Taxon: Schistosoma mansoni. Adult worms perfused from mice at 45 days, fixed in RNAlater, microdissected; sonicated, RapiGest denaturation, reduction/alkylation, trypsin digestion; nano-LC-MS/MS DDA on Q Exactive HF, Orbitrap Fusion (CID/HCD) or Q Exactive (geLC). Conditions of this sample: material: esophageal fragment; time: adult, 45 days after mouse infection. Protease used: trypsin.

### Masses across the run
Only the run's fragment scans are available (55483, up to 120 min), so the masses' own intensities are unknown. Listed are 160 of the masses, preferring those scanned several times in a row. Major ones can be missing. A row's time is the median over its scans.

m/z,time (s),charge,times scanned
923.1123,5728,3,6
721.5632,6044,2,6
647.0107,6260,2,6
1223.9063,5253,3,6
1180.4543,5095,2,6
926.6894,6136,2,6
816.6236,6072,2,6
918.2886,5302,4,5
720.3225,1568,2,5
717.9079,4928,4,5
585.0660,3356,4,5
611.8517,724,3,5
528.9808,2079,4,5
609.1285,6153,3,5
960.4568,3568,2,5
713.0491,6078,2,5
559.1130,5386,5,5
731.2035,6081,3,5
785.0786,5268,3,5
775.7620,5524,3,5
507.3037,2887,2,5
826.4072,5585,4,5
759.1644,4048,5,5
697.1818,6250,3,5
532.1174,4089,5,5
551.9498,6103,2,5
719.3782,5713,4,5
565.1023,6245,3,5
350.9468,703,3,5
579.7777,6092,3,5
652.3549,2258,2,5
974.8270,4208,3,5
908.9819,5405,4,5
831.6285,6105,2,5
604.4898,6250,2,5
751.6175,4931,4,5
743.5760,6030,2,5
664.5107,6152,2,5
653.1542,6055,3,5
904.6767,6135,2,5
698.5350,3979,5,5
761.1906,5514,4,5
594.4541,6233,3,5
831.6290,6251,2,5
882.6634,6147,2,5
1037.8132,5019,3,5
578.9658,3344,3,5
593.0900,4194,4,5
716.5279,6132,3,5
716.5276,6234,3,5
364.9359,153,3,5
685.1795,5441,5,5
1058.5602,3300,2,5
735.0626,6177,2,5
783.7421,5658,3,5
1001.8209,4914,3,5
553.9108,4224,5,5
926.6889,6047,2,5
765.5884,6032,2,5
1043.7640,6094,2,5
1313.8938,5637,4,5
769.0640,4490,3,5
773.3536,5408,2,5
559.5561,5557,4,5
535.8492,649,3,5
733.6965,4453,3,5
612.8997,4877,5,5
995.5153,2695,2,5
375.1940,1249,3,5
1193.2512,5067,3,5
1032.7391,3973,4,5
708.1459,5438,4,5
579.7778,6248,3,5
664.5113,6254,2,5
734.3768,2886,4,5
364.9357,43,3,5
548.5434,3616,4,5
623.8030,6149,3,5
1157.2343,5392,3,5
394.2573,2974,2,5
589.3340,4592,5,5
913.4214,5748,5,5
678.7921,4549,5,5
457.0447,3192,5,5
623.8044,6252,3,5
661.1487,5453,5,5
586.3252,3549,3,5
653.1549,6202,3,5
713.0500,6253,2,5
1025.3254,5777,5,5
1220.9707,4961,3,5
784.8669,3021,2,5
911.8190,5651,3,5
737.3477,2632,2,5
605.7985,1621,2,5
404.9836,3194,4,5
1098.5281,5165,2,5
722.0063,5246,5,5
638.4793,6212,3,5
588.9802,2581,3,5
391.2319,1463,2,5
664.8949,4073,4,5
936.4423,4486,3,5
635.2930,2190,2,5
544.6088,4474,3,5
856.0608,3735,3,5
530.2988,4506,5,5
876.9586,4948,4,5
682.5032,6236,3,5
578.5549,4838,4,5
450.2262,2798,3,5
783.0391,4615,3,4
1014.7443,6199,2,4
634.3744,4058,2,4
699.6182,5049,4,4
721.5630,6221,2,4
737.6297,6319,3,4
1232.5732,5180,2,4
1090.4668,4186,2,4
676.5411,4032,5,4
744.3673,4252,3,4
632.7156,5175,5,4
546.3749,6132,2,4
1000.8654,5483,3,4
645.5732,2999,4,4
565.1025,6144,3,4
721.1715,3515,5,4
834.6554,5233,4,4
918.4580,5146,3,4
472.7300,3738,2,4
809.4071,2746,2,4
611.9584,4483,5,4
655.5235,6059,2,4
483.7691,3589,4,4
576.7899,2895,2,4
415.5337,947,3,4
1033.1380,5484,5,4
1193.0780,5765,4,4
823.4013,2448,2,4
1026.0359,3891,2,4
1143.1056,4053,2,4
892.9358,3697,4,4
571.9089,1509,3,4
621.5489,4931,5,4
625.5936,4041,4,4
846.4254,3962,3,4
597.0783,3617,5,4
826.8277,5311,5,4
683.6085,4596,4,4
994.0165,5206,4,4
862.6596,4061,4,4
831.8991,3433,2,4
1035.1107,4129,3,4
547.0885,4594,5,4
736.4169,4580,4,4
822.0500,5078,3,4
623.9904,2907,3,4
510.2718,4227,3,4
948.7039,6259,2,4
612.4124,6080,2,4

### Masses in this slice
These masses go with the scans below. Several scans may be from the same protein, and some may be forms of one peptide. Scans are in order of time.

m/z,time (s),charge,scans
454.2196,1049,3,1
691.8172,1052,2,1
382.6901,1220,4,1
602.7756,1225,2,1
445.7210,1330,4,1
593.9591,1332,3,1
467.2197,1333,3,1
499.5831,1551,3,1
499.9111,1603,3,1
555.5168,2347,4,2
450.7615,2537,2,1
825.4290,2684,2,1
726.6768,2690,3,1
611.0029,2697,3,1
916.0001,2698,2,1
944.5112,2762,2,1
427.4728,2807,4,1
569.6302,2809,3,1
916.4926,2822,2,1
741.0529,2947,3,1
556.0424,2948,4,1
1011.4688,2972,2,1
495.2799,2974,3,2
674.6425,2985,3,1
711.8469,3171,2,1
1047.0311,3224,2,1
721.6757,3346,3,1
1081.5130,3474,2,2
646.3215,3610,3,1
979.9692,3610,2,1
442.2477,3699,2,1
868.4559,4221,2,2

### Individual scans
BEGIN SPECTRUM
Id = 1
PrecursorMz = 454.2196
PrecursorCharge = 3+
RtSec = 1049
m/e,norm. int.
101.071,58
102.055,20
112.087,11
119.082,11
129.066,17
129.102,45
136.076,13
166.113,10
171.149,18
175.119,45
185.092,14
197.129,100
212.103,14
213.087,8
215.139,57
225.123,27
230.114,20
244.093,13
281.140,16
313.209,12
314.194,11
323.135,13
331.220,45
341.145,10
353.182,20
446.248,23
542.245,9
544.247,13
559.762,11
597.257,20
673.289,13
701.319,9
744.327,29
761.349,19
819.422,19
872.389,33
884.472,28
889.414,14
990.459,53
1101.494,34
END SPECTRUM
Fragment annotation: 101.071: immonium Q, 102.055: a1, 112.087: immonium R-NH3, 166.113: y2 2+, 175.119: y1, 212.103: internal QT-H2O, 215.139: a2, 225.123: b2-H2O, 230.114: internal QT, 281.140: y4 2+, 313.209: y2-H2O, 314.194: y2-NH3, 331.220: y2, 353.182: b3-H2O, 446.248: y3, 544.247: y4-NH3, 559.762: y9 2+, 673.289: y5-NH3, 744.327: y6-NH3, 761.349: y6, 872.389: y7-NH3, 889.414: y7, 990.459: y8, 1101.494: y9-NH3
Peptide matches:
1) ELQTQAEDDRR (confidence 99%)

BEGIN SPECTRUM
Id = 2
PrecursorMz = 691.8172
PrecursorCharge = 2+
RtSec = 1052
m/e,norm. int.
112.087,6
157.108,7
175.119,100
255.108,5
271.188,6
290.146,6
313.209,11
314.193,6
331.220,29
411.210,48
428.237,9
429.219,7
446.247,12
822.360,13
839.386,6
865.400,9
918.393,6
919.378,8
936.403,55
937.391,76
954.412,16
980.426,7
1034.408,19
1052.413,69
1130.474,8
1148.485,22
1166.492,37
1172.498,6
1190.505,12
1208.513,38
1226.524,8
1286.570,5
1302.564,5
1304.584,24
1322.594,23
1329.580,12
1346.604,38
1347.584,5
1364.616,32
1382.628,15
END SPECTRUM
Fragment annotation: 112.087: immonium R-NH3, 157.108: y1-H2O, 175.119: y1, 313.209: y2-H2O, 314.193: y2-NH3, 331.220: y2, 428.237: y3-H2O, 429.219: y3-NH3, 446.247: y3, 822.360: b7, 919.378: b8-H2O, 937.391: b8, 1034.408: b9-H2O, 1052.413: b9, 1190.505: b10-H2O, 1208.513: b10, 1382.628: p
Peptide matches:
1) ELQTQAEDDRR plus a sodium ion in place of a proton (+21.982 Da), site not determined (confidence 40%)
2) none of these (confidence 60%)

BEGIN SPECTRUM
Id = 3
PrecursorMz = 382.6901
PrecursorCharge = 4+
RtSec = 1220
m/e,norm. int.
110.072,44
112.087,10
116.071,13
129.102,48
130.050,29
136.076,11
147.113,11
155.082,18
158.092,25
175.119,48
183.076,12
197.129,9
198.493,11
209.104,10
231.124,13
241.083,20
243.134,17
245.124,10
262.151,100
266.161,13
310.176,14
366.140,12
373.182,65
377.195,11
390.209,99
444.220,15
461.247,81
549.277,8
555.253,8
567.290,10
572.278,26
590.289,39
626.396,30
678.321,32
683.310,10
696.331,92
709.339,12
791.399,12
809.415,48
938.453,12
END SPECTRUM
Fragment annotation: 110.072: immonium H, 112.087: immonium R-NH3, 158.092: y1-NH3, 175.119: y1, 209.104: internal HA, 231.124: y4 2+, 243.134: internal EL, 245.124: y2-NH3, 262.151: y2, 266.161: b2, 373.182: y3-NH3, 390.209: y3, 444.220: y4-NH3, 461.247: y4, 549.277: b5-H2O, 567.290: b5, 572.278: y5-H2O, 590.289: y5, 678.321: b6-H2O, 696.331: b6, 791.399: b7-H2O, 809.415: b7, 938.453: b8
Peptide matches:
1) KHAETELEEAQSR (confidence 99%)

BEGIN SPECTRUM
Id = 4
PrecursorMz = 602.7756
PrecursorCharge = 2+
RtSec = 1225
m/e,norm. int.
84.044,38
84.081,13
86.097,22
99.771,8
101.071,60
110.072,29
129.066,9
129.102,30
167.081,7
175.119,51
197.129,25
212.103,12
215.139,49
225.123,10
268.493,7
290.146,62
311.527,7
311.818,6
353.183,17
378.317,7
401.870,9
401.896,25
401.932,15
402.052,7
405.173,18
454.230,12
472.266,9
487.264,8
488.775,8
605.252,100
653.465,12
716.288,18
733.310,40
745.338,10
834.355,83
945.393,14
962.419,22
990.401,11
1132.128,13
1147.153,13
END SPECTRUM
Relative to scan 1, this peptide measures about 156.10 Da lighter. The peaks in common include scan 1's y1. Shifted by that mass: that scan's y3 to 290.146 (y2 here), y6 to 605.252 (y5 here), y7 to 733.310 (y6 here), y8 to 834.355 (y7 here).
Fragment annotation: 84.044: immonium E-H2O, 86.097: immonium L/I, 101.071: immonium Q, 175.119: y1, 215.139: a2, 225.123: b2-H2O, 290.146: y2, 353.183: b3-H2O, 405.173: y3, 454.230: b4-H2O, 605.252: y5, 716.288: y6-NH3, 733.310: y6, 834.355: y7, 945.393: y8-NH3, 962.419: y8
Peptide matches:
1) ELQTQAEDDR (confidence 99%)

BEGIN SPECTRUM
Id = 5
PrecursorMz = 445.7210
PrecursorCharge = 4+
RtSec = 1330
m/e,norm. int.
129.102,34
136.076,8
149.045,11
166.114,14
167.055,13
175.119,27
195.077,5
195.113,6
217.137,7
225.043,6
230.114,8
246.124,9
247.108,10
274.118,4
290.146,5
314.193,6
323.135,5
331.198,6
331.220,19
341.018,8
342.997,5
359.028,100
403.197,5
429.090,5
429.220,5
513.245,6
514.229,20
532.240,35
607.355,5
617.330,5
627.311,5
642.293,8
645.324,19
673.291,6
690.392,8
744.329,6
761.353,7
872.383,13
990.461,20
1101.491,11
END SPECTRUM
Compared with scan 1, the neutral mass is about 419.22 Da heavier. Shared peaks include that scan's y1, y2, y2 2+, y6 and y8.
Fragment annotation: 136.076: immonium Y, 166.114: y2 2+, 175.119: y1, 230.114: internal QT, 274.118: b2-H2O, 314.193: y2-NH3, 331.220: y2, 403.197: b3-NH3, 429.220: y3-NH3, 532.240: b4-NH3, 645.324: b5-NH3, 673.291: y5-NH3, 744.329: y6-NH3, 761.353: y6, 872.383: y7-NH3, 990.461: y8, 1101.491: y9-NH3
Peptide matches:
1) QYKELQTQAEDDRR (confidence 90%)

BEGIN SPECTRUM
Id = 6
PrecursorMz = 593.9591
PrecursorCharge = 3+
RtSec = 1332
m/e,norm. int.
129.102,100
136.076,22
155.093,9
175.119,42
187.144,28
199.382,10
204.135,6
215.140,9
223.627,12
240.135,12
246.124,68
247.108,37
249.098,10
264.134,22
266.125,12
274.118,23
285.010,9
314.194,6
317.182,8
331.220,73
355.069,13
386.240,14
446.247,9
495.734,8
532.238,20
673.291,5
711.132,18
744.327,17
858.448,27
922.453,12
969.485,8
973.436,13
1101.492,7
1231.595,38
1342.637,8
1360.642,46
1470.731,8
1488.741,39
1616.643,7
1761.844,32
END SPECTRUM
Against scan 1, the neutral mass is about 419.22 Da heavier. The peaks in common include that scan's y1, y2 and y3.
Fragment annotation: 136.076: immonium Y, 175.119: y1, 223.627: y3 2+, 264.134: a2, 274.118: b2-H2O, 314.194: y2-NH3, 331.220: y2, 446.247: y3, 495.734: y8 2+, 532.238: b4-NH3, 673.291: y5-NH3, 744.327: y6-NH3, 973.436: y8-NH3, 1101.492: y9-NH3, 1231.595: y10, 1342.637: y11-H2O, 1360.642: y11, 1470.731: y12-H2O, 1488.741: y12
Peptide matches:
1) QYKELQTQAEDDRR (confidence 99%)

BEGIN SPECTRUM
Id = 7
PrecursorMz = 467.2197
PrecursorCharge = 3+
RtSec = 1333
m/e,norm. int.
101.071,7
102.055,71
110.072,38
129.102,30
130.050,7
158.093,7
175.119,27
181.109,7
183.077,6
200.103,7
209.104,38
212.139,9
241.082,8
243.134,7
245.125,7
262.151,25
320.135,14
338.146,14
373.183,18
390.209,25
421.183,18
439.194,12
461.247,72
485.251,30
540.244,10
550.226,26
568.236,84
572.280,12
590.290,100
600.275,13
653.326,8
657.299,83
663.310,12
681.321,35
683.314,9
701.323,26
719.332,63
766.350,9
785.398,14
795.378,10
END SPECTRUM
Compared with scan 3, this peptide measures about 128.09 Da lighter. Recurring here: that scan's y1, y2, y3, y4 and y5. Moved by the same mass: that scan's b5 to 439.194 (b4 here), b6 to 568.236 (b5 here), b7 to 681.321 (b6 here).
Fragment annotation: 101.071: immonium Q, 102.055: immonium E, 110.072: immonium H, 158.093: y1-NH3, 175.119: y1, 181.109: a2, 200.103: internal AQ, 209.104: b2, 243.134: internal EL, 245.125: y2-NH3, 262.151: y2, 320.135: b3-H2O, 338.146: b3, 373.183: y3-NH3, 390.209: y3, 421.183: b4-H2O, 439.194: b4, 461.247: y4, 540.244: a5, 550.226: b5-H2O, 568.236: b5, 572.280: y5-H2O, 590.290: y5, 653.326: a6, 663.310: b6-H2O, 681.321: b6, 701.323: y6-H2O, 719.332: y6
Peptide matches:
1) HAETELEEAQSR (confidence 99%)

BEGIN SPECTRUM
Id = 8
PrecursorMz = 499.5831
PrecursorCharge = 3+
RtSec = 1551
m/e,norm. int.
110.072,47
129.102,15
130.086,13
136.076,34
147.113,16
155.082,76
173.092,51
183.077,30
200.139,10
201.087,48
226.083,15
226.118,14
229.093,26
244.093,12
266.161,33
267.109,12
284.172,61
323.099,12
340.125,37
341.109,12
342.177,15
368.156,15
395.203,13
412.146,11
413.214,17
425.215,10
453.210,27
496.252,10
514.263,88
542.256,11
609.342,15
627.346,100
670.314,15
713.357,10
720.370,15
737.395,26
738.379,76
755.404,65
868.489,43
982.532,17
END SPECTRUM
Fragment annotation: 110.072: immonium H, 129.102: y1-H2O, 130.086: y1-NH3, 147.113: y1, 173.092: a2, 183.077: b2-H2O, 201.087: b2, 226.083: internal EN-H2O, 229.093: internal NN, 244.093: internal EN, 266.161: y2-H2O, 267.109: internal EH, 284.172: y2, 342.177: internal NNL, 368.156: internal TEH, 395.203: y3-H2O, 413.214: y3, 496.252: y4-H2O, 514.263: y4, 627.346: y5, 737.395: y6-H2O, 738.379: y6-NH3, 755.404: y6, 868.489: y7, 982.532: y8
Peptide matches:
1) EAAENNLQITEHK (confidence 99%)

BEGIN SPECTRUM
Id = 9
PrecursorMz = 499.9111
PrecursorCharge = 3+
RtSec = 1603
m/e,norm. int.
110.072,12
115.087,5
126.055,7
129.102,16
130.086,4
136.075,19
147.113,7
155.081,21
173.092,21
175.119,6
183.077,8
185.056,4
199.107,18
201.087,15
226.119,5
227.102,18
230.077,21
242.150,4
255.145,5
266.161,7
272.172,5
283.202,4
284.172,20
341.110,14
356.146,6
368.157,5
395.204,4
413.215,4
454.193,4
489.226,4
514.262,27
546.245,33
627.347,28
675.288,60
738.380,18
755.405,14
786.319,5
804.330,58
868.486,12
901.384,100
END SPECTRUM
Relative to scan 8, this peptide measures about 0.98 Da heavier. Recurring here: scan 8's b2, y1, y2, y3, y4, y5, y6 and y7.
Fragment annotation: 110.072: immonium H, 129.102: y1-H2O, 130.086: y1-NH3, 147.113: y1, 173.092: a2, 183.077: b2-H2O, 201.087: b2, 266.161: y2-H2O, 284.172: y2, 368.157: internal TEH, 395.204: y3-H2O, 413.215: y3, 514.262: y4, 627.347: y5, 738.380: y6-NH3, 755.405: y6, 868.486: y7
Peptide matches:
1) EAAEN[Deamidated]NLQITEHK (confidence 50%)
2) EAAENN[Deamidated]LQITEHK (confidence 45%)

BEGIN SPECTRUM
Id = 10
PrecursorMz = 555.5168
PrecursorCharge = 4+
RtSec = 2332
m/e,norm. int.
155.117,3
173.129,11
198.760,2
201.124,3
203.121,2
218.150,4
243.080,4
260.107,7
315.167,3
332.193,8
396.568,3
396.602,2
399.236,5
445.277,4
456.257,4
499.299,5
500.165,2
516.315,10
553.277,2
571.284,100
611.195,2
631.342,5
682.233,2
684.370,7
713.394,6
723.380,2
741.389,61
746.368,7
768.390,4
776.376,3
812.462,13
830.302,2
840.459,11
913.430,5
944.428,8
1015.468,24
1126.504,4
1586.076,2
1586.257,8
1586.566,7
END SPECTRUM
Fragment annotation: none made
Peptide matches: no reliable match

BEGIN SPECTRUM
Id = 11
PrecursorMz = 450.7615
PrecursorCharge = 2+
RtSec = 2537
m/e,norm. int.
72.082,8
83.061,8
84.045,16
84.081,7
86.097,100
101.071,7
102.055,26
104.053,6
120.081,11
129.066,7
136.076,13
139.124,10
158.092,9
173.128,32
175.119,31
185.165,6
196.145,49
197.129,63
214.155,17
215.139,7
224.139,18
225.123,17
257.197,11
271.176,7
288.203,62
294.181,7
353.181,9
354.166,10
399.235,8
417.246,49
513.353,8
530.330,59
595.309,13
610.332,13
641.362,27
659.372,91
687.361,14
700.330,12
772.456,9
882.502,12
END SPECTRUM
Fragment annotation: 84.045: immonium E-H2O, 86.097: immonium L/I, 101.071: a1, 102.055: immonium E, 158.092: y1-NH3, 175.119: y1, 214.155: a2, 224.139: b2-H2O, 225.123: b2-NH3, 271.176: y2-NH3, 288.203: y2, 353.181: b3-H2O, 354.166: b3-NH3, 399.235: y3-H2O, 417.246: y3, 530.330: y4, 595.309: b5-H2O, 641.362: y5-H2O, 659.372: y5, 772.456: y6
Peptide matches:
1) QLEIEIR (confidence 99%)

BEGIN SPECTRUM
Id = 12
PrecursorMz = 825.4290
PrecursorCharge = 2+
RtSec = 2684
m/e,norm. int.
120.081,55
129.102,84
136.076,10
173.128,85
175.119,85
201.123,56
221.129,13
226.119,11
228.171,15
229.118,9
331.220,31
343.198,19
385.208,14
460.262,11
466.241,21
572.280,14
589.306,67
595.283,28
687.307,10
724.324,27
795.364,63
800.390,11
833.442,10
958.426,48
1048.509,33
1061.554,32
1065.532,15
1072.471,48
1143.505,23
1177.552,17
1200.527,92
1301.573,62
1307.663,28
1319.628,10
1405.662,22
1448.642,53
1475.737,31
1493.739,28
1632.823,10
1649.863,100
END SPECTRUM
Fragment annotation: 120.081: immonium F, 175.119: y1, 228.171: b2, 331.220: y2, 343.198: b3, 460.262: y3, 572.280: y4-NH3, 589.306: y4, 687.307: y5-NH3, 800.390: y6-NH3, 833.442: b7, 1048.509: y8-NH3, 1061.554: b9, 1065.532: y8, 1177.552: y9-NH3, 1307.663: y10, 1319.628: b11, 1405.662: y11-NH3, 1475.737: b12
Peptide matches:
1) VKDLETFLDEERR (confidence 99%)
Probably mixed in: TVFTGANYAEEYQR, charge 2, m/z 824.88; its peaks: 201.123: b2, 466.241: y3, 595.283: y4, 724.324: y5, 795.364: y6, 958.426: y7, 1072.471: y8, 1143.505: y9, 1200.527: y10, 1301.573: y11, 1448.642: y12

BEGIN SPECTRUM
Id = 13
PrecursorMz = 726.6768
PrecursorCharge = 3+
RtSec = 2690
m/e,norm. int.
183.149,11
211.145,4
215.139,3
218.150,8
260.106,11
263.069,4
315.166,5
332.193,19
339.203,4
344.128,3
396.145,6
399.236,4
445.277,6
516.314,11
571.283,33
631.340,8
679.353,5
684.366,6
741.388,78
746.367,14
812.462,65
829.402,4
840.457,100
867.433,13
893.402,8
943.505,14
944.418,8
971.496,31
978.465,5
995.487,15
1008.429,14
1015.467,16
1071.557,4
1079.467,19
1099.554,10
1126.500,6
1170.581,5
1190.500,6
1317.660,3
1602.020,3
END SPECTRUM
Fragment annotation: 218.150: y2, 260.106: internal MQ, 263.069: internal DM[Oxidation], 315.166: y3-NH3, 332.193: y3, 399.236: b3, 445.277: y4, 516.314: y5, 571.283: b5, 631.340: y6, 684.366: b6, 741.388: b7, 746.367: y7, 812.462: a8, 829.402: y8-CH4SO, 840.457: b8, 893.402: y8, 943.505: a9, 971.496: b9, 1008.429: y9, 1015.467: y10-CH4SO, 1071.557: a10, 1079.467: y10, 1099.554: b10, 1190.500: y11-NH3
Peptide matches:
1) RLEGDIGVMQADM[Oxidation]DDAINAK (confidence 99%)

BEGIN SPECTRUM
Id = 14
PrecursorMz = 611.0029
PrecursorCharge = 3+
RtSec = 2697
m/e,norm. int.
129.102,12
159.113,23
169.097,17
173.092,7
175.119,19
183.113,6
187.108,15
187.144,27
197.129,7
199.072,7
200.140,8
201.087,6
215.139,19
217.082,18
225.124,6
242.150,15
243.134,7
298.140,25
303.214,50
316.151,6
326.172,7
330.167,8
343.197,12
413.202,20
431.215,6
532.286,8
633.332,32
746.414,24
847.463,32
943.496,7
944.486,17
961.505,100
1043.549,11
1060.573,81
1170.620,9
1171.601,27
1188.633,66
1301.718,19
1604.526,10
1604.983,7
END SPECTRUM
Fragment annotation: 159.113: a2, 169.097: b2-H2O, 175.119: y1, 187.108: b2, 187.144: internal LT-CO, 197.129: internal LT-H2O, 199.072: internal SE-H2O, 215.139: internal LT, 217.082: internal SE, 225.124: internal EL-H2O, 242.150: internal IQ, 243.134: internal EL, 298.140: b3-H2O, 303.214: y2, 316.151: b3, 330.167: internal SEL, 343.197: internal TIQ, 431.215: internal SELT, 532.286: y4, 633.332: y5, 746.414: y6, 847.463: y7, 943.496: y8-H2O, 944.486: y8-NH3, 961.505: y8, 1043.549: y9-NH3, 1060.573: y9, 1170.620: y10-H2O, 1171.601: y10-NH3, 1188.633: y10, 1301.718: y11
Peptide matches:
1) VSELTIQVNTLTNDKR (confidence 99%)

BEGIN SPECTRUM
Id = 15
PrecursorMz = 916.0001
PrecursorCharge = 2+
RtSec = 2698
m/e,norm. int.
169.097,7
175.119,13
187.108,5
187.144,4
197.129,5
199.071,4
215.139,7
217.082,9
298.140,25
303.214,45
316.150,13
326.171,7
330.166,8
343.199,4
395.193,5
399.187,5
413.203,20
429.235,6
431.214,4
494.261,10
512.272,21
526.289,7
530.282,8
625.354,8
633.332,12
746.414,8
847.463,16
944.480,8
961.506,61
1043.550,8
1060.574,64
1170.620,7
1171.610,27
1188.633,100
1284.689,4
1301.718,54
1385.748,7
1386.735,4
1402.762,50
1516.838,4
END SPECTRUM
Same neutral mass as scan 14, at another charge and at about the same time. The peaks in common include that scan's y2, y5, y6, y7, y8, y9, y10 and y11.
Fragment annotation: 169.097: b2-H2O, 175.119: y1, 187.108: b2, 187.144: internal LT-CO, 197.129: internal LT-H2O, 199.071: internal SE-H2O, 215.139: internal LT, 217.082: internal SE, 298.140: b3-H2O, 303.214: y2, 316.150: b3, 330.166: internal SEL, 343.199: internal TIQ, 429.235: b4, 431.214: internal SELT, 512.272: b5-H2O, 530.282: b5, 625.354: b6-H2O, 633.332: y5, 746.414: y6, 847.463: y7, 944.480: y8-NH3, 961.506: y8, 1043.550: y9-NH3, 1060.574: y9, 1170.620: y10-H2O, 1171.610: y10-NH3, 1188.633: y10, 1284.689: y11-NH3, 1301.718: y11, 1385.748: y12-NH3, 1402.762: y12
Peptide matches:
1) VSELTIQVNTLTNDKR (confidence 99%)

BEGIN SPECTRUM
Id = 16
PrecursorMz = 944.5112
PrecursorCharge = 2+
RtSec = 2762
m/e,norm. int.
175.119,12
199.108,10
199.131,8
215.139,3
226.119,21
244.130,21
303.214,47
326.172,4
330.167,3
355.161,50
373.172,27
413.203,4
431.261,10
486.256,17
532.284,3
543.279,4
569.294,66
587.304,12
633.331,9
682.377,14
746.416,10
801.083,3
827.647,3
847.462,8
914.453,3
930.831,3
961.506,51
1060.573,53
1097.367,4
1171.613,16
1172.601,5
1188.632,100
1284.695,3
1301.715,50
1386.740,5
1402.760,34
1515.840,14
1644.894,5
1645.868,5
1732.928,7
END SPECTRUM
Against scan 14, this peptide measures about 57.02 Da heavier. Shared peaks include scan 14's y4, y5, y6, y7, y8, y9, y10 and y11. Shifted by that mass: scan 14's b2 to 244.130, b3 to 373.172.
Fragment annotation: 175.119: y1, 215.139: internal LT, 226.119: b2-H2O, 244.130: b2, 303.214: y2, 330.167: internal SEL, 355.161: b3-H2O, 373.172: b3, 486.256: b4, 532.284: y4, 569.294: b5-H2O, 587.304: b5, 633.331: y5, 682.377: b6-H2O, 746.416: y6, 847.462: y7, 961.506: y8, 1060.573: y9, 1171.613: y10-NH3, 1188.632: y10, 1284.695: y11-NH3, 1301.715: y11, 1402.760: y12, 1515.840: y13, 1644.894: y14
Peptide matches:
1) [Carbamidomethyl]-VSELTIQVNTLTNDKR (confidence 70%)
2) none of these (confidence 30%)

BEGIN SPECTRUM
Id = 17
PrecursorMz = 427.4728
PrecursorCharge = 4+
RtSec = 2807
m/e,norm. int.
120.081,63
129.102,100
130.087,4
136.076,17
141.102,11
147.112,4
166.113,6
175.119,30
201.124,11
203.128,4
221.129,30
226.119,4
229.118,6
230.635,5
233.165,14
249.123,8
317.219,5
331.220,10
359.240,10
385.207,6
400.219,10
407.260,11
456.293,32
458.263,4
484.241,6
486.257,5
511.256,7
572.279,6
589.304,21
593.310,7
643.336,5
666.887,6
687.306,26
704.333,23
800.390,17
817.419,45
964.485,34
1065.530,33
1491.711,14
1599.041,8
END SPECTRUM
Compared with scan 12, this peptide measures about 57.02 Da heavier. Shared peaks include scan 12's y1, y2, y4 and y8. Shifted by that mass: scan 12's b3 to 400.219.
Fragment annotation: 120.081: immonium F, 129.102: a1, 166.113: y2 2+, 175.119: y1, 201.124: internal DL-CO, 221.129: internal TF-CO, 229.118: internal DL, 230.635: y3 2+, 249.123: internal TF, 331.220: y2, 400.219: b3, 486.257: internal KDLE, 572.279: y4-NH3, 589.304: y4, 687.306: y5-NH3, 704.333: y5, 800.390: y6-NH3, 817.419: y6, 964.485: y7, 1065.530: y8
Peptide matches:
1) [Carbamidomethyl]-VKDLETFLDEERR (confidence 75%)
2) none of these (confidence 25%)

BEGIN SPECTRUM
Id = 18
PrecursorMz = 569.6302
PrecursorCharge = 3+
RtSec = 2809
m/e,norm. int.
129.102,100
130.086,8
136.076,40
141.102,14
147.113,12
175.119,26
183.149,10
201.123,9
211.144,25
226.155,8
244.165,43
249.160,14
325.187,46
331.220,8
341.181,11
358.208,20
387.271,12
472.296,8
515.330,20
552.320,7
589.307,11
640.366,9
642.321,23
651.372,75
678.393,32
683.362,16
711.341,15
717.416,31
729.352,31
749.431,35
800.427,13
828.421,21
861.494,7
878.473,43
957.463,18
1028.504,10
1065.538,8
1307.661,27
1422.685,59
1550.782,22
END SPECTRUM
Relative to scan 12, the neutral mass is about 57.03 Da heavier. Shared peaks include that scan's y1, y2, y4, y8 and y10.
Fragment annotation: 129.102: a1, 175.119: y1, 331.220: y2, 589.307: y4, 1065.538: y8, 1307.661: y10, 1422.685: y11, 1550.782: y12
Peptide matches:
1) [Carbamidomethyl]-VKDLETFLDEERR (confidence 60%)
2) VK[Carbamidomethyl]DLETFLDEERR (confidence 15%)
3) none of these (confidence 25%)
Probably mixed in: ERLQDSVEAYQLVR, charge 3, m/z 569.30; its peaks: 387.271: y3, 515.330: y4, 642.321: b5, 678.393: y5, 729.352: b6, 749.431: y6, 828.421: b7, 878.473: y7, 957.463: b8, 1028.504: b9

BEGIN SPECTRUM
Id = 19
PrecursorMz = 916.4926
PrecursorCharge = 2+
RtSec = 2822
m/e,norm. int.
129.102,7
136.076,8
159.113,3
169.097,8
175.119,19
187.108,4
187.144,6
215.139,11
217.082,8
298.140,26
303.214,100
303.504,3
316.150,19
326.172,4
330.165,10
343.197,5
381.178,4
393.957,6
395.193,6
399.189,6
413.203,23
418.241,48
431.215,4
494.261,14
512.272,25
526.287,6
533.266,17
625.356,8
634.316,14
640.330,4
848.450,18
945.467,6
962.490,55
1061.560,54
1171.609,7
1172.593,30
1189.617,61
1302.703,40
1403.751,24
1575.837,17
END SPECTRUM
Against scan 14, the neutral mass is about 0.98 Da heavier. Recurring here: scan 14's b2, b3, y1 and y2. Shifted by that mass: that scan's y4 to 533.266, y5 to 634.316, y7 to 848.450, y8 to 962.490, y9 to 1061.560.
Fragment annotation: 159.113: a2, 169.097: b2-H2O, 175.119: y1, 187.108: b2, 187.144: internal LT-CO, 215.139: internal LT, 217.082: internal SE, 298.140: b3-H2O, 303.214: y2, 316.150: b3, 330.165: internal SEL, 343.197: internal TIQ, 418.241: y3, 431.215: internal SELT, 512.272: b5-H2O, 533.266: y4, 625.356: b6-H2O, 634.316: y5, 848.450: y7, 945.467: y8-NH3, 962.490: y8, 1061.560: y9, 1171.609: y10-H2O, 1172.593: y10-NH3, 1189.617: y10, 1302.703: y11, 1403.751: y12
Peptide matches:
1) VSELTIQVNTLTN[Deamidated]DKR (confidence 99%)

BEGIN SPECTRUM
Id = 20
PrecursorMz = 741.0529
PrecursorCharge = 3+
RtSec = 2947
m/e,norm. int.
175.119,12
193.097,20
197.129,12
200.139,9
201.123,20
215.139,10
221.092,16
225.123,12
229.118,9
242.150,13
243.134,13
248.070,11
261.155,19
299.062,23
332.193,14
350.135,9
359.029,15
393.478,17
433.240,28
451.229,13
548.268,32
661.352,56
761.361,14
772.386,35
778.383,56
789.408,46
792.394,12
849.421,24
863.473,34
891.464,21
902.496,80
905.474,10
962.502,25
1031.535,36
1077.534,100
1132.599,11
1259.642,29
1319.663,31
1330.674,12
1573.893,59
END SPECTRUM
Fragment annotation: 201.123: internal DL-CO, 215.139: internal LE-CO, 225.123: internal LE-H2O, 229.118: internal DL, 242.150: internal IQ, 243.134: internal LE, 261.155: y2, 332.193: y3, 433.240: y4, 548.268: y5, 661.352: y6, 761.361: b6-NH3, 772.386: y7-NH3, 778.383: b6, 789.408: y7, 863.473: a7, 891.464: b7, 902.496: y8, 962.502: b8, 1031.535: y9, 1077.534: b9, 1259.642: y11, 1319.663: b11, 1330.674: y12
Peptide matches:
1) KRYESNIADLEIQLDTANK (confidence 99%)

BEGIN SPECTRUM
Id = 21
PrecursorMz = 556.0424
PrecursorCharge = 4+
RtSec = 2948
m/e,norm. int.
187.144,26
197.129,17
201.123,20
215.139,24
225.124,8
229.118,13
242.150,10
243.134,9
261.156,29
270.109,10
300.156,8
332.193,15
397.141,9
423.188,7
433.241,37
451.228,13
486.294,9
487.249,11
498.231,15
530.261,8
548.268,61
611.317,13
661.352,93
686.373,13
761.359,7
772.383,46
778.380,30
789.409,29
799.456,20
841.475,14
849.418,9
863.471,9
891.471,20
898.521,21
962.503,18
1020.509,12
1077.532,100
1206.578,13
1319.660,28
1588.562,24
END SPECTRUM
The same neutral mass as scan 20, in a different charge state and at about the same time. Recurring here: that scan's b9, b11, y2, y3, y4, y5, y6 and y7.
Fragment annotation: 201.123: internal DL-CO, 215.139: internal LE-CO, 225.124: internal LE-H2O, 229.118: internal DL, 242.150: internal IQ, 243.134: internal LE, 261.156: y2, 300.156: internal IAD, 332.193: y3, 433.241: y4, 530.261: y5-H2O, 548.268: y5, 661.352: y6, 761.359: b6-NH3, 772.383: y7-NH3, 778.380: b6, 789.409: y7, 863.471: a7, 891.471: b7, 962.503: b8, 1077.532: b9, 1319.660: b11
Peptide matches:
1) KRYESNIADLEIQLDTANK (confidence 99%)

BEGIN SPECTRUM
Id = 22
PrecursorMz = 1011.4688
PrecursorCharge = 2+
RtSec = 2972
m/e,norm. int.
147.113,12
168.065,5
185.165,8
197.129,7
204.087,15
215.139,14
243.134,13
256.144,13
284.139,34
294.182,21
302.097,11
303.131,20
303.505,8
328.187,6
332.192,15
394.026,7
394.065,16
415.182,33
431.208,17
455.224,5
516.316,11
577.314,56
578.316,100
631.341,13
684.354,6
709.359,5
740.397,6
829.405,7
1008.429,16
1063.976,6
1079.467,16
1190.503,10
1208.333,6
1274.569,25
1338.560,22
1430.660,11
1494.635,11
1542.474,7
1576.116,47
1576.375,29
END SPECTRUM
Relative to scan 13, the neutral mass is about 156.09 Da lighter. Shared peaks include that scan's y3, y5, y6, y9 and y10.
Fragment annotation: 147.113: y1, 215.139: a2, 243.134: b2, 302.097: internal EGD, 332.192: y3, 415.182: b4, 516.316: y5, 631.341: y6, 684.354: b7, 829.405: y8-CH4SO, 1008.429: y9, 1079.467: y10, 1190.503: y11-NH3, 1274.569: y12-CH4SO, 1338.560: y12, 1430.660: y14-CH4SO
Peptide matches:
1) LEGDIGVMQADM[Oxidation]DDAINAK (confidence 90%)

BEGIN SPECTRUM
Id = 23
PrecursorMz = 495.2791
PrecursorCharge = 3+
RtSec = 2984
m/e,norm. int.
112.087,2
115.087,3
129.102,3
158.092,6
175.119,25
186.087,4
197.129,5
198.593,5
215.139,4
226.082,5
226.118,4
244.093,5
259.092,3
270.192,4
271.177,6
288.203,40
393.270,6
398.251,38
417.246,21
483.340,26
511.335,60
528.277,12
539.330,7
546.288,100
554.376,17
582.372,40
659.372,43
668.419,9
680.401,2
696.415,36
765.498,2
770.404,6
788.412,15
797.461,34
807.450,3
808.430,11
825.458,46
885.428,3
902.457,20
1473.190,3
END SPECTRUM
Fragment annotation: 112.087: immonium R-NH3, 158.092: y1-NH3, 175.119: y1, 186.087: internal AN, 226.082: internal NE-H2O, 244.093: internal NE, 259.092: internal EE, 270.192: b2, 271.177: y2-NH3, 288.203: y2, 398.251: b3, 417.246: y3, 483.340: a4, 511.335: b4, 528.277: y4-H2O, 546.288: y4, 554.376: a5, 582.372: b5, 659.372: y5, 668.419: a6, 696.415: b6, 770.404: y6-H2O, 788.412: y6, 797.461: a7, 807.450: b7-H2O, 808.430: b7-NH3, 825.458: b7, 885.428: y7-NH3, 902.457: y7
Peptide matches:
1) RLQLANEIEEIR (confidence 99%)

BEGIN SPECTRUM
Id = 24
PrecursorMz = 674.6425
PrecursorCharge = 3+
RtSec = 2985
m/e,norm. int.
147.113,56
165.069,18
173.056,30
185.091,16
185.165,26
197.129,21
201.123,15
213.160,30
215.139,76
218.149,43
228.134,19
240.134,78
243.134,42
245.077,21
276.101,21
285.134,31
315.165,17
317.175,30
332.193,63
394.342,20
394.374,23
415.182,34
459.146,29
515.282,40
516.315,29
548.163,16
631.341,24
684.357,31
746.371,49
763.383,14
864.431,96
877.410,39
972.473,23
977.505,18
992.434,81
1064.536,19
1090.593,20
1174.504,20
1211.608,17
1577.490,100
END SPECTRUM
Same neutral mass as scan 22, at another charge and at about the same time. A modification may sit on another residue here, which would move the fragments between the two sites. Recurring here: scan 22's b2, b4, b7, y1, y3, y5 and y6.
Fragment annotation: 147.113: y1, 173.056: internal GD, 201.123: y2-NH3, 215.139: a2, 218.149: y2, 228.134: internal IN, 243.134: b2, 276.101: internal M[Oxidation]Q, 315.165: y3-NH3, 332.193: y3, 415.182: b4, 516.315: y5, 631.341: y6, 684.357: b7, 746.371: y7, 877.410: y8, 992.434: y9, 1174.504: y11-NH3
Peptide matches:
1) LEGDIGVM[Oxidation]QADMDDAINAK (confidence 99%)

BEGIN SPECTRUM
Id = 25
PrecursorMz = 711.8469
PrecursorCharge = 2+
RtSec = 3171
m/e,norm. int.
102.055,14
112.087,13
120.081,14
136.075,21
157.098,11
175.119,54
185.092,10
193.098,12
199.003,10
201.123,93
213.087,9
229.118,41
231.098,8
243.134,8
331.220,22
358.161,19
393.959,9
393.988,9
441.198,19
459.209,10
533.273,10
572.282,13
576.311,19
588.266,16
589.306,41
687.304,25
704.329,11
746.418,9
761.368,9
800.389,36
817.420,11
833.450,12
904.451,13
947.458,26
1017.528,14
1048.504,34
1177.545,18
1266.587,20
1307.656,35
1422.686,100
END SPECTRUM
Relative to scan 12, this peptide measures about 227.16 Da lighter. The peaks in common include scan 12's y1, y2, y4 and y10.
Fragment annotation: 102.055: immonium E, 112.087: immonium R-NH3, 120.081: immonium F, 175.119: y1, 201.123: a2, 213.087: internal ET-H2O, 229.118: b2, 231.098: internal ET, 243.134: internal LE, 331.220: y2, 358.161: b3, 441.198: b4-H2O, 459.209: b4, 533.273: y8 2+, 572.282: y4-NH3, 588.266: b5-H2O, 589.306: y4, 687.304: y5-NH3, 704.329: y5, 800.389: y6-NH3, 817.420: y6, 947.458: y7-NH3, 1048.504: y8-NH3, 1177.545: y9-NH3, 1307.656: y10, 1422.686: p
Peptide matches:
1) DLETFLDEERR (confidence 99%)

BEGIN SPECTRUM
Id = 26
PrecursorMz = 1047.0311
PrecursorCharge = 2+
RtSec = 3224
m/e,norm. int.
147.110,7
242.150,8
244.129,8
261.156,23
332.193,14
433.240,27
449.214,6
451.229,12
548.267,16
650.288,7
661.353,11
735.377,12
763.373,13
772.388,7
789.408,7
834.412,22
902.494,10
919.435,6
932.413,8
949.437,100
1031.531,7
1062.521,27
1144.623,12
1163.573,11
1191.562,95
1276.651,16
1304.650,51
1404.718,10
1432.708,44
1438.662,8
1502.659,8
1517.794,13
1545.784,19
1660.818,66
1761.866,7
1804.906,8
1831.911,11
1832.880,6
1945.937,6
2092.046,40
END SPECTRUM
Relative to scan 20, the neutral mass is about 128.09 Da lighter. Recurring here: scan 20's y2, y3, y4, y5, y6, y7, y8 and y9. Shifted by that mass: that scan's b6 to 650.288 (b5 here), b7 to 763.373 (b6 here), b8 to 834.412 (b7 here), b9 to 949.437 (b8 here), b11 to 1191.562 (b10 here).
Fragment annotation: 147.110: y1, 242.150: internal IQ, 244.129: y2-NH3, 261.156: y2, 332.193: y3, 433.240: y4, 449.214: b3, 548.267: y5, 650.288: b5, 661.353: y6, 735.377: a6, 763.373: b6, 772.388: y7-NH3, 789.408: y7, 834.412: b7, 902.494: y8, 932.413: b8-NH3, 949.437: b8, 1031.531: y9, 1062.521: b9, 1144.623: y10, 1163.573: a10, 1191.562: b10, 1276.651: a11, 1304.650: b11, 1404.718: a12, 1432.708: b12, 1517.794: a13, 1545.784: b13, 1660.818: b14, 1761.866: b15
Peptide matches:
1) RYESNIADLEIQLDTANK (confidence 99%)

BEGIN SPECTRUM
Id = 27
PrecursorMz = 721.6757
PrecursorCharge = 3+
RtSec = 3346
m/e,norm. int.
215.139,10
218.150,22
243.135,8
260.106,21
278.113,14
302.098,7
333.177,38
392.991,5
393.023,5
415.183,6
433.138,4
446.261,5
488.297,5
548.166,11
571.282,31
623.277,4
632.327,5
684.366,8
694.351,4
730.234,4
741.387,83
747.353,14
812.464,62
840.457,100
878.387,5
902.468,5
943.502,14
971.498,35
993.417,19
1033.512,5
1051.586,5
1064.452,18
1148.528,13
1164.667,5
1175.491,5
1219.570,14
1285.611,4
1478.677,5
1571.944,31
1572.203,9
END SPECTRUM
Compared with scan 13, this peptide measures about 15.00 Da lighter. Shared peaks include scan 13's b5, b6, b7, b8, b9 and y2. Shifted by that mass: scan 13's y8 to 878.387, y9 to 993.417, y10 to 1064.452.
Fragment annotation: 215.139: internal LE-CO, 218.150: y2, 243.135: internal LE, 260.106: internal MQ, 302.098: internal EGD, 333.177: y3, 415.183: internal LEGD, 433.138: internal ADMD, 446.261: y4, 571.282: b5, 632.327: y6, 684.366: b6, 741.387: b7, 747.353: y7, 812.464: a8, 840.457: b8, 878.387: y8, 943.502: a9, 971.498: b9, 993.417: y9, 1064.452: y10, 1175.491: y11-NH3, 1285.611: b12
Peptide matches:
1) RLEGDIGVMQADMDDAIN[Deamidated]AK (confidence 99%)

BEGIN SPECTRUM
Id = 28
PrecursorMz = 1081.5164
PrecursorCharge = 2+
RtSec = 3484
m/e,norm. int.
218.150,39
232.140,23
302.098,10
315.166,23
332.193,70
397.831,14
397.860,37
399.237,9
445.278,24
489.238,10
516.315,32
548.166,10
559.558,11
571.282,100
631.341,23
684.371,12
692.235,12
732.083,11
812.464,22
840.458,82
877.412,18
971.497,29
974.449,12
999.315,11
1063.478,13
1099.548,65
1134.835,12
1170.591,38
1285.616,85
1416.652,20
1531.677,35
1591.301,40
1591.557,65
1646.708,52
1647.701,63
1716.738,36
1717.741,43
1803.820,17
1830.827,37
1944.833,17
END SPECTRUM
Compared with scan 27, this peptide measures about 0.99 Da lighter. Recurring here: scan 27's b5, b6, b8, b9, b12 and y2. Moved by the same mass: that scan's y3 to 332.193, y4 to 445.278, y6 to 631.341, y8 to 877.412, y10 to 1063.478.
Fragment annotation: 218.150: y2, 302.098: internal EGD, 315.166: y3-NH3, 332.193: y3, 399.237: b3, 445.278: y4, 516.315: y5, 571.282: b5, 631.341: y6, 684.371: b6, 812.464: a8, 840.458: b8, 877.412: y8, 971.497: b9, 1063.478: y10, 1099.548: b10, 1170.591: b11, 1285.616: b12, 1416.652: b13, 1531.677: b14, 1646.708: b15, 1647.701: b15 isotope, 1717.741: b16, 1830.827: b17
Peptide matches:
1) RLEGDIGVMQADMDDAINAK (confidence 99%)

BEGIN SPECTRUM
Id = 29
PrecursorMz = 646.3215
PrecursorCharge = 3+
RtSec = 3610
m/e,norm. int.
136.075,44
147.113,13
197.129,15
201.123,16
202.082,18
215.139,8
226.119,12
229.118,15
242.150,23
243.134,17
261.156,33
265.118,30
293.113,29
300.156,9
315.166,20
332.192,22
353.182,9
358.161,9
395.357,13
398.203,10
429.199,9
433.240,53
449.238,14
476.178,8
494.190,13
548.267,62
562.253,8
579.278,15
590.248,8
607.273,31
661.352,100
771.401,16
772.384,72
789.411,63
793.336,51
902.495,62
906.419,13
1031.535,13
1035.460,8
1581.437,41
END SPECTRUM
Against scan 26, the neutral mass is about 156.10 Da lighter. Recurring here: scan 26's y2, y3, y4, y5, y6, y7, y8 and y9. Shifted by that mass: scan 26's b3 to 293.113 (b2 here), b5 to 494.190 (b4 here), b6 to 607.273 (b5 here), b8 to 793.336 (b7 here), b9 to 906.419 (b8 here).
Fragment annotation: 136.075: immonium Y, 147.113: y1, 201.123: internal DL-CO, 202.082: internal SN, 215.139: internal LE-CO, 229.118: internal DL, 242.150: internal IQ, 243.134: internal LE, 261.156: y2, 265.118: a2, 293.113: b2, 300.156: internal IAD, 315.166: y3-NH3, 332.192: y3, 358.161: internal DLE, 429.199: internal ADLE, 433.240: y4, 476.178: b4-H2O, 494.190: b4, 548.267: y5, 579.278: a5, 590.248: b5-NH3, 607.273: b5, 661.352: y6, 771.401: y7-H2O, 772.384: y7-NH3, 789.411: y7, 793.336: b7, 902.495: y8, 906.419: b8, 1031.535: y9, 1035.460: b9
Peptide matches:
1) YESNIADLEIQLDTANK (confidence 99%)

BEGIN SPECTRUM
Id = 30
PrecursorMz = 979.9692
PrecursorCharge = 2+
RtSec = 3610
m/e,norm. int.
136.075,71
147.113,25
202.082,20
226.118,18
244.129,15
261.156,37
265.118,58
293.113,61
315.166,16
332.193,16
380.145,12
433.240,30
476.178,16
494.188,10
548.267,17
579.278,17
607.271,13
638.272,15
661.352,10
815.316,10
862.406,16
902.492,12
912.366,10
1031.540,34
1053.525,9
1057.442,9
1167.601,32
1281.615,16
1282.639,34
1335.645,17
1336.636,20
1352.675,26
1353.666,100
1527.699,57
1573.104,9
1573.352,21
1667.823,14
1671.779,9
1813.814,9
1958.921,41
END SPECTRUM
Compared with scan 29, the neutral mass is about 21.98 Da heavier. Shared peaks include that scan's b5, y1, y2, y3, y4, y5, y6 and y8. Shifted by that mass: scan 29's b9 to 1057.442, y9 to 1053.525.
Fragment annotation: 136.075: immonium Y, 147.113: y1, 202.082: internal SN, 244.129: y2-NH3, 261.156: y2, 265.118: a2, 293.113: b2, 315.166: y3-NH3, 332.193: y3, 380.145: b3, 433.240: y4, 476.178: b4-H2O, 494.188: b4, 548.267: y5, 579.278: a5, 607.271: b5, 661.352: y6, 902.492: y8, 1053.525: y9, 1057.442: b9, 1335.645: y12-NH3, 1352.675: y12, 1958.921: p
Peptide matches:
1) YESNIADLEIQLDTANK and a sodium ion in place of a proton (+21.982 Da), position not fixed by the fragments (confidence 90%)

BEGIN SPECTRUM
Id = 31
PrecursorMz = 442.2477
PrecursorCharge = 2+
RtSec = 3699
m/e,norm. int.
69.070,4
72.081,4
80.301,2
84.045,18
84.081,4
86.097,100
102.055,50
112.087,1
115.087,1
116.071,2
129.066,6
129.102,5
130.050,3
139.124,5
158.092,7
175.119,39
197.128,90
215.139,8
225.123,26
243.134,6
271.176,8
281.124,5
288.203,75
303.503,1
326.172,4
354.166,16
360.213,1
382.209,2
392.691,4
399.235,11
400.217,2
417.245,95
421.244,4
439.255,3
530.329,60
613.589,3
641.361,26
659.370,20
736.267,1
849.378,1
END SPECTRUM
Relative to scan 11, this peptide measures about 17.03 Da lighter. Recurring here: scan 11's y1, y2, y3, y4 and y5.
Fragment annotation: 84.045: a1, 86.097: immonium L/I, 102.055: immonium E, 112.087: immonium R-NH3, 158.092: y1-NH3, 175.119: y1, 197.128: a2, 215.139: internal LE-CO, 225.123: b2, 243.134: internal LE, 271.176: y2-NH3, 288.203: y2, 326.172: a3, 354.166: b3, 399.235: y3-H2O, 400.217: y3-NH3, 417.245: y3, 530.329: y4, 641.361: y5-H2O, 659.370: y5
Peptide matches:
1) [Gln->pyro-Glu]-QLEIEIR (confidence 99%)

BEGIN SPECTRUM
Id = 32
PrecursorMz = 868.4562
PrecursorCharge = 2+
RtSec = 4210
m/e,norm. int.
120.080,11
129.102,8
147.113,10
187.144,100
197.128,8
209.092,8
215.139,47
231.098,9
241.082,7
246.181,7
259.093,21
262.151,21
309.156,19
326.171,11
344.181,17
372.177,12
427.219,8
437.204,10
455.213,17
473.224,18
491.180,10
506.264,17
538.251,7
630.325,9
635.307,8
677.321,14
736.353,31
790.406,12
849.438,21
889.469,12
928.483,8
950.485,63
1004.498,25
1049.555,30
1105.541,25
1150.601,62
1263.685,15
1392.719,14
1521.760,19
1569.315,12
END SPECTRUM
Fragment annotation: 129.102: y1-H2O, 147.113: y1, 187.144: a2, 197.128: b2-H2O, 215.139: b2, 231.098: internal TE, 241.082: internal EE-H2O, 246.181: y2, 259.093: internal EE, 326.171: b3-H2O, 344.181: b3, 372.177: internal IEE, 455.213: b4-H2O, 473.224: b4, 491.180: internal TEME, 506.264: y4, 635.307: y5, 736.353: y6, 849.438: y7, 950.485: y8, 1049.555: y9, 1150.601: y10, 1263.685: y11, 1392.719: y12, 1521.760: y13
Peptide matches:
1) TIEELTVTITEMEVK (confidence 99%)

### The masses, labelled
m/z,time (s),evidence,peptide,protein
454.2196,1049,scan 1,ELQTQAEDDRR,Paramyosin (P06198)
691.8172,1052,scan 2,"ELQTQAEDDRR and a sodium ion in place of a proton (+21.982 Da), position not fixed by the fragments (only a guess)","Paramyosin (P06198), if the peptide is right"
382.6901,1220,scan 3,KHAETELEEAQSR,Paramyosin (P06198)
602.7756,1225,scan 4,ELQTQAEDDR,Paramyosin (P06198)
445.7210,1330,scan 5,QYKELQTQAEDDRR,Paramyosin (P06198)
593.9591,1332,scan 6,QYKELQTQAEDDRR,Paramyosin (P06198)
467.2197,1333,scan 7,HAETELEEAQSR,Paramyosin (P06198)
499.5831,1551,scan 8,EAAENNLQITEHK,Paramyosin (P06198)
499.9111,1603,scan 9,EAAEN[Deamidated]NLQITEHK (site uncertain),Paramyosin (P06198)
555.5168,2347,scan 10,not assigned,-
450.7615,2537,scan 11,QLEIEIR,Paramyosin (P06198)
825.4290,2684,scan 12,VKDLETFLDEERR,Paramyosin (P06198)
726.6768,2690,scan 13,RLEGDIGVMQADM[Oxidation]DDAINAK,Paramyosin (P06198)
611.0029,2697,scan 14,VSELTIQVNTLTNDKR,Paramyosin (P06198)
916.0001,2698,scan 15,VSELTIQVNTLTNDKR,Paramyosin (P06198)
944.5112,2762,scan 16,[Carbamidomethyl]-VSELTIQVNTLTNDKR (uncertain),"Paramyosin (P06198), if the peptide is right"
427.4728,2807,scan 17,[Carbamidomethyl]-VKDLETFLDEERR (uncertain),"Paramyosin (P06198), if the peptide is right"
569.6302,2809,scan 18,[Carbamidomethyl]-VKDLETFLDEERR (uncertain),"Paramyosin (P06198), if the peptide is right"
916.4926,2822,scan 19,VSELTIQVNTLTN[Deamidated]DKR,Paramyosin (P06198)
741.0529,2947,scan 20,KRYESNIADLEIQLDTANK,Paramyosin (P06198)
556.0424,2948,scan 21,KRYESNIADLEIQLDTANK,Paramyosin (P06198)
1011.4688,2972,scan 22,LEGDIGVMQADM[Oxidation]DDAINAK,Paramyosin (P06198)
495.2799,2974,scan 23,RLQLANEIEEIR,Paramyosin (P06198)
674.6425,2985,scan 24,LEGDIGVM[Oxidation]QADMDDAINAK,Paramyosin (P06198)
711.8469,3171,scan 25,DLETFLDEERR,Paramyosin (P06198)
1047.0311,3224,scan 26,RYESNIADLEIQLDTANK,Paramyosin (P06198)
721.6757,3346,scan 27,RLEGDIGVMQADMDDAIN[Deamidated]AK,Paramyosin (P06198)
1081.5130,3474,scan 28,RLEGDIGVMQADMDDAINAK,Paramyosin (P06198)
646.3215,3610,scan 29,YESNIADLEIQLDTANK,Paramyosin (P06198)
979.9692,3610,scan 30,YESNIADLEIQLDTANK + a sodium ion in place of a proton (+21.982 Da) (site open),Paramyosin (P06198)
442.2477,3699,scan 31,[Gln->pyro-Glu]-QLEIEIR,Paramyosin (P06198)
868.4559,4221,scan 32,TIEELTVTITEMEVK,Paramyosin (P06198)

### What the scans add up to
- Scans 1, 3, 4, 5, 6, 7, 8, 9, 11, 12, 13, 14, 15, 19, 20, 21, 22, 23, 24, 25, 26, 27, 28, 29, 30, 31 and 32: 17 peptides of Paramyosin (P06198). These scans cover residues 509-523, 533-551, 567-579, 582-606, 617-665, 702-708 and 763-776 of its 866 residues. Scans 2, 16, 17 and 18 may belong here too.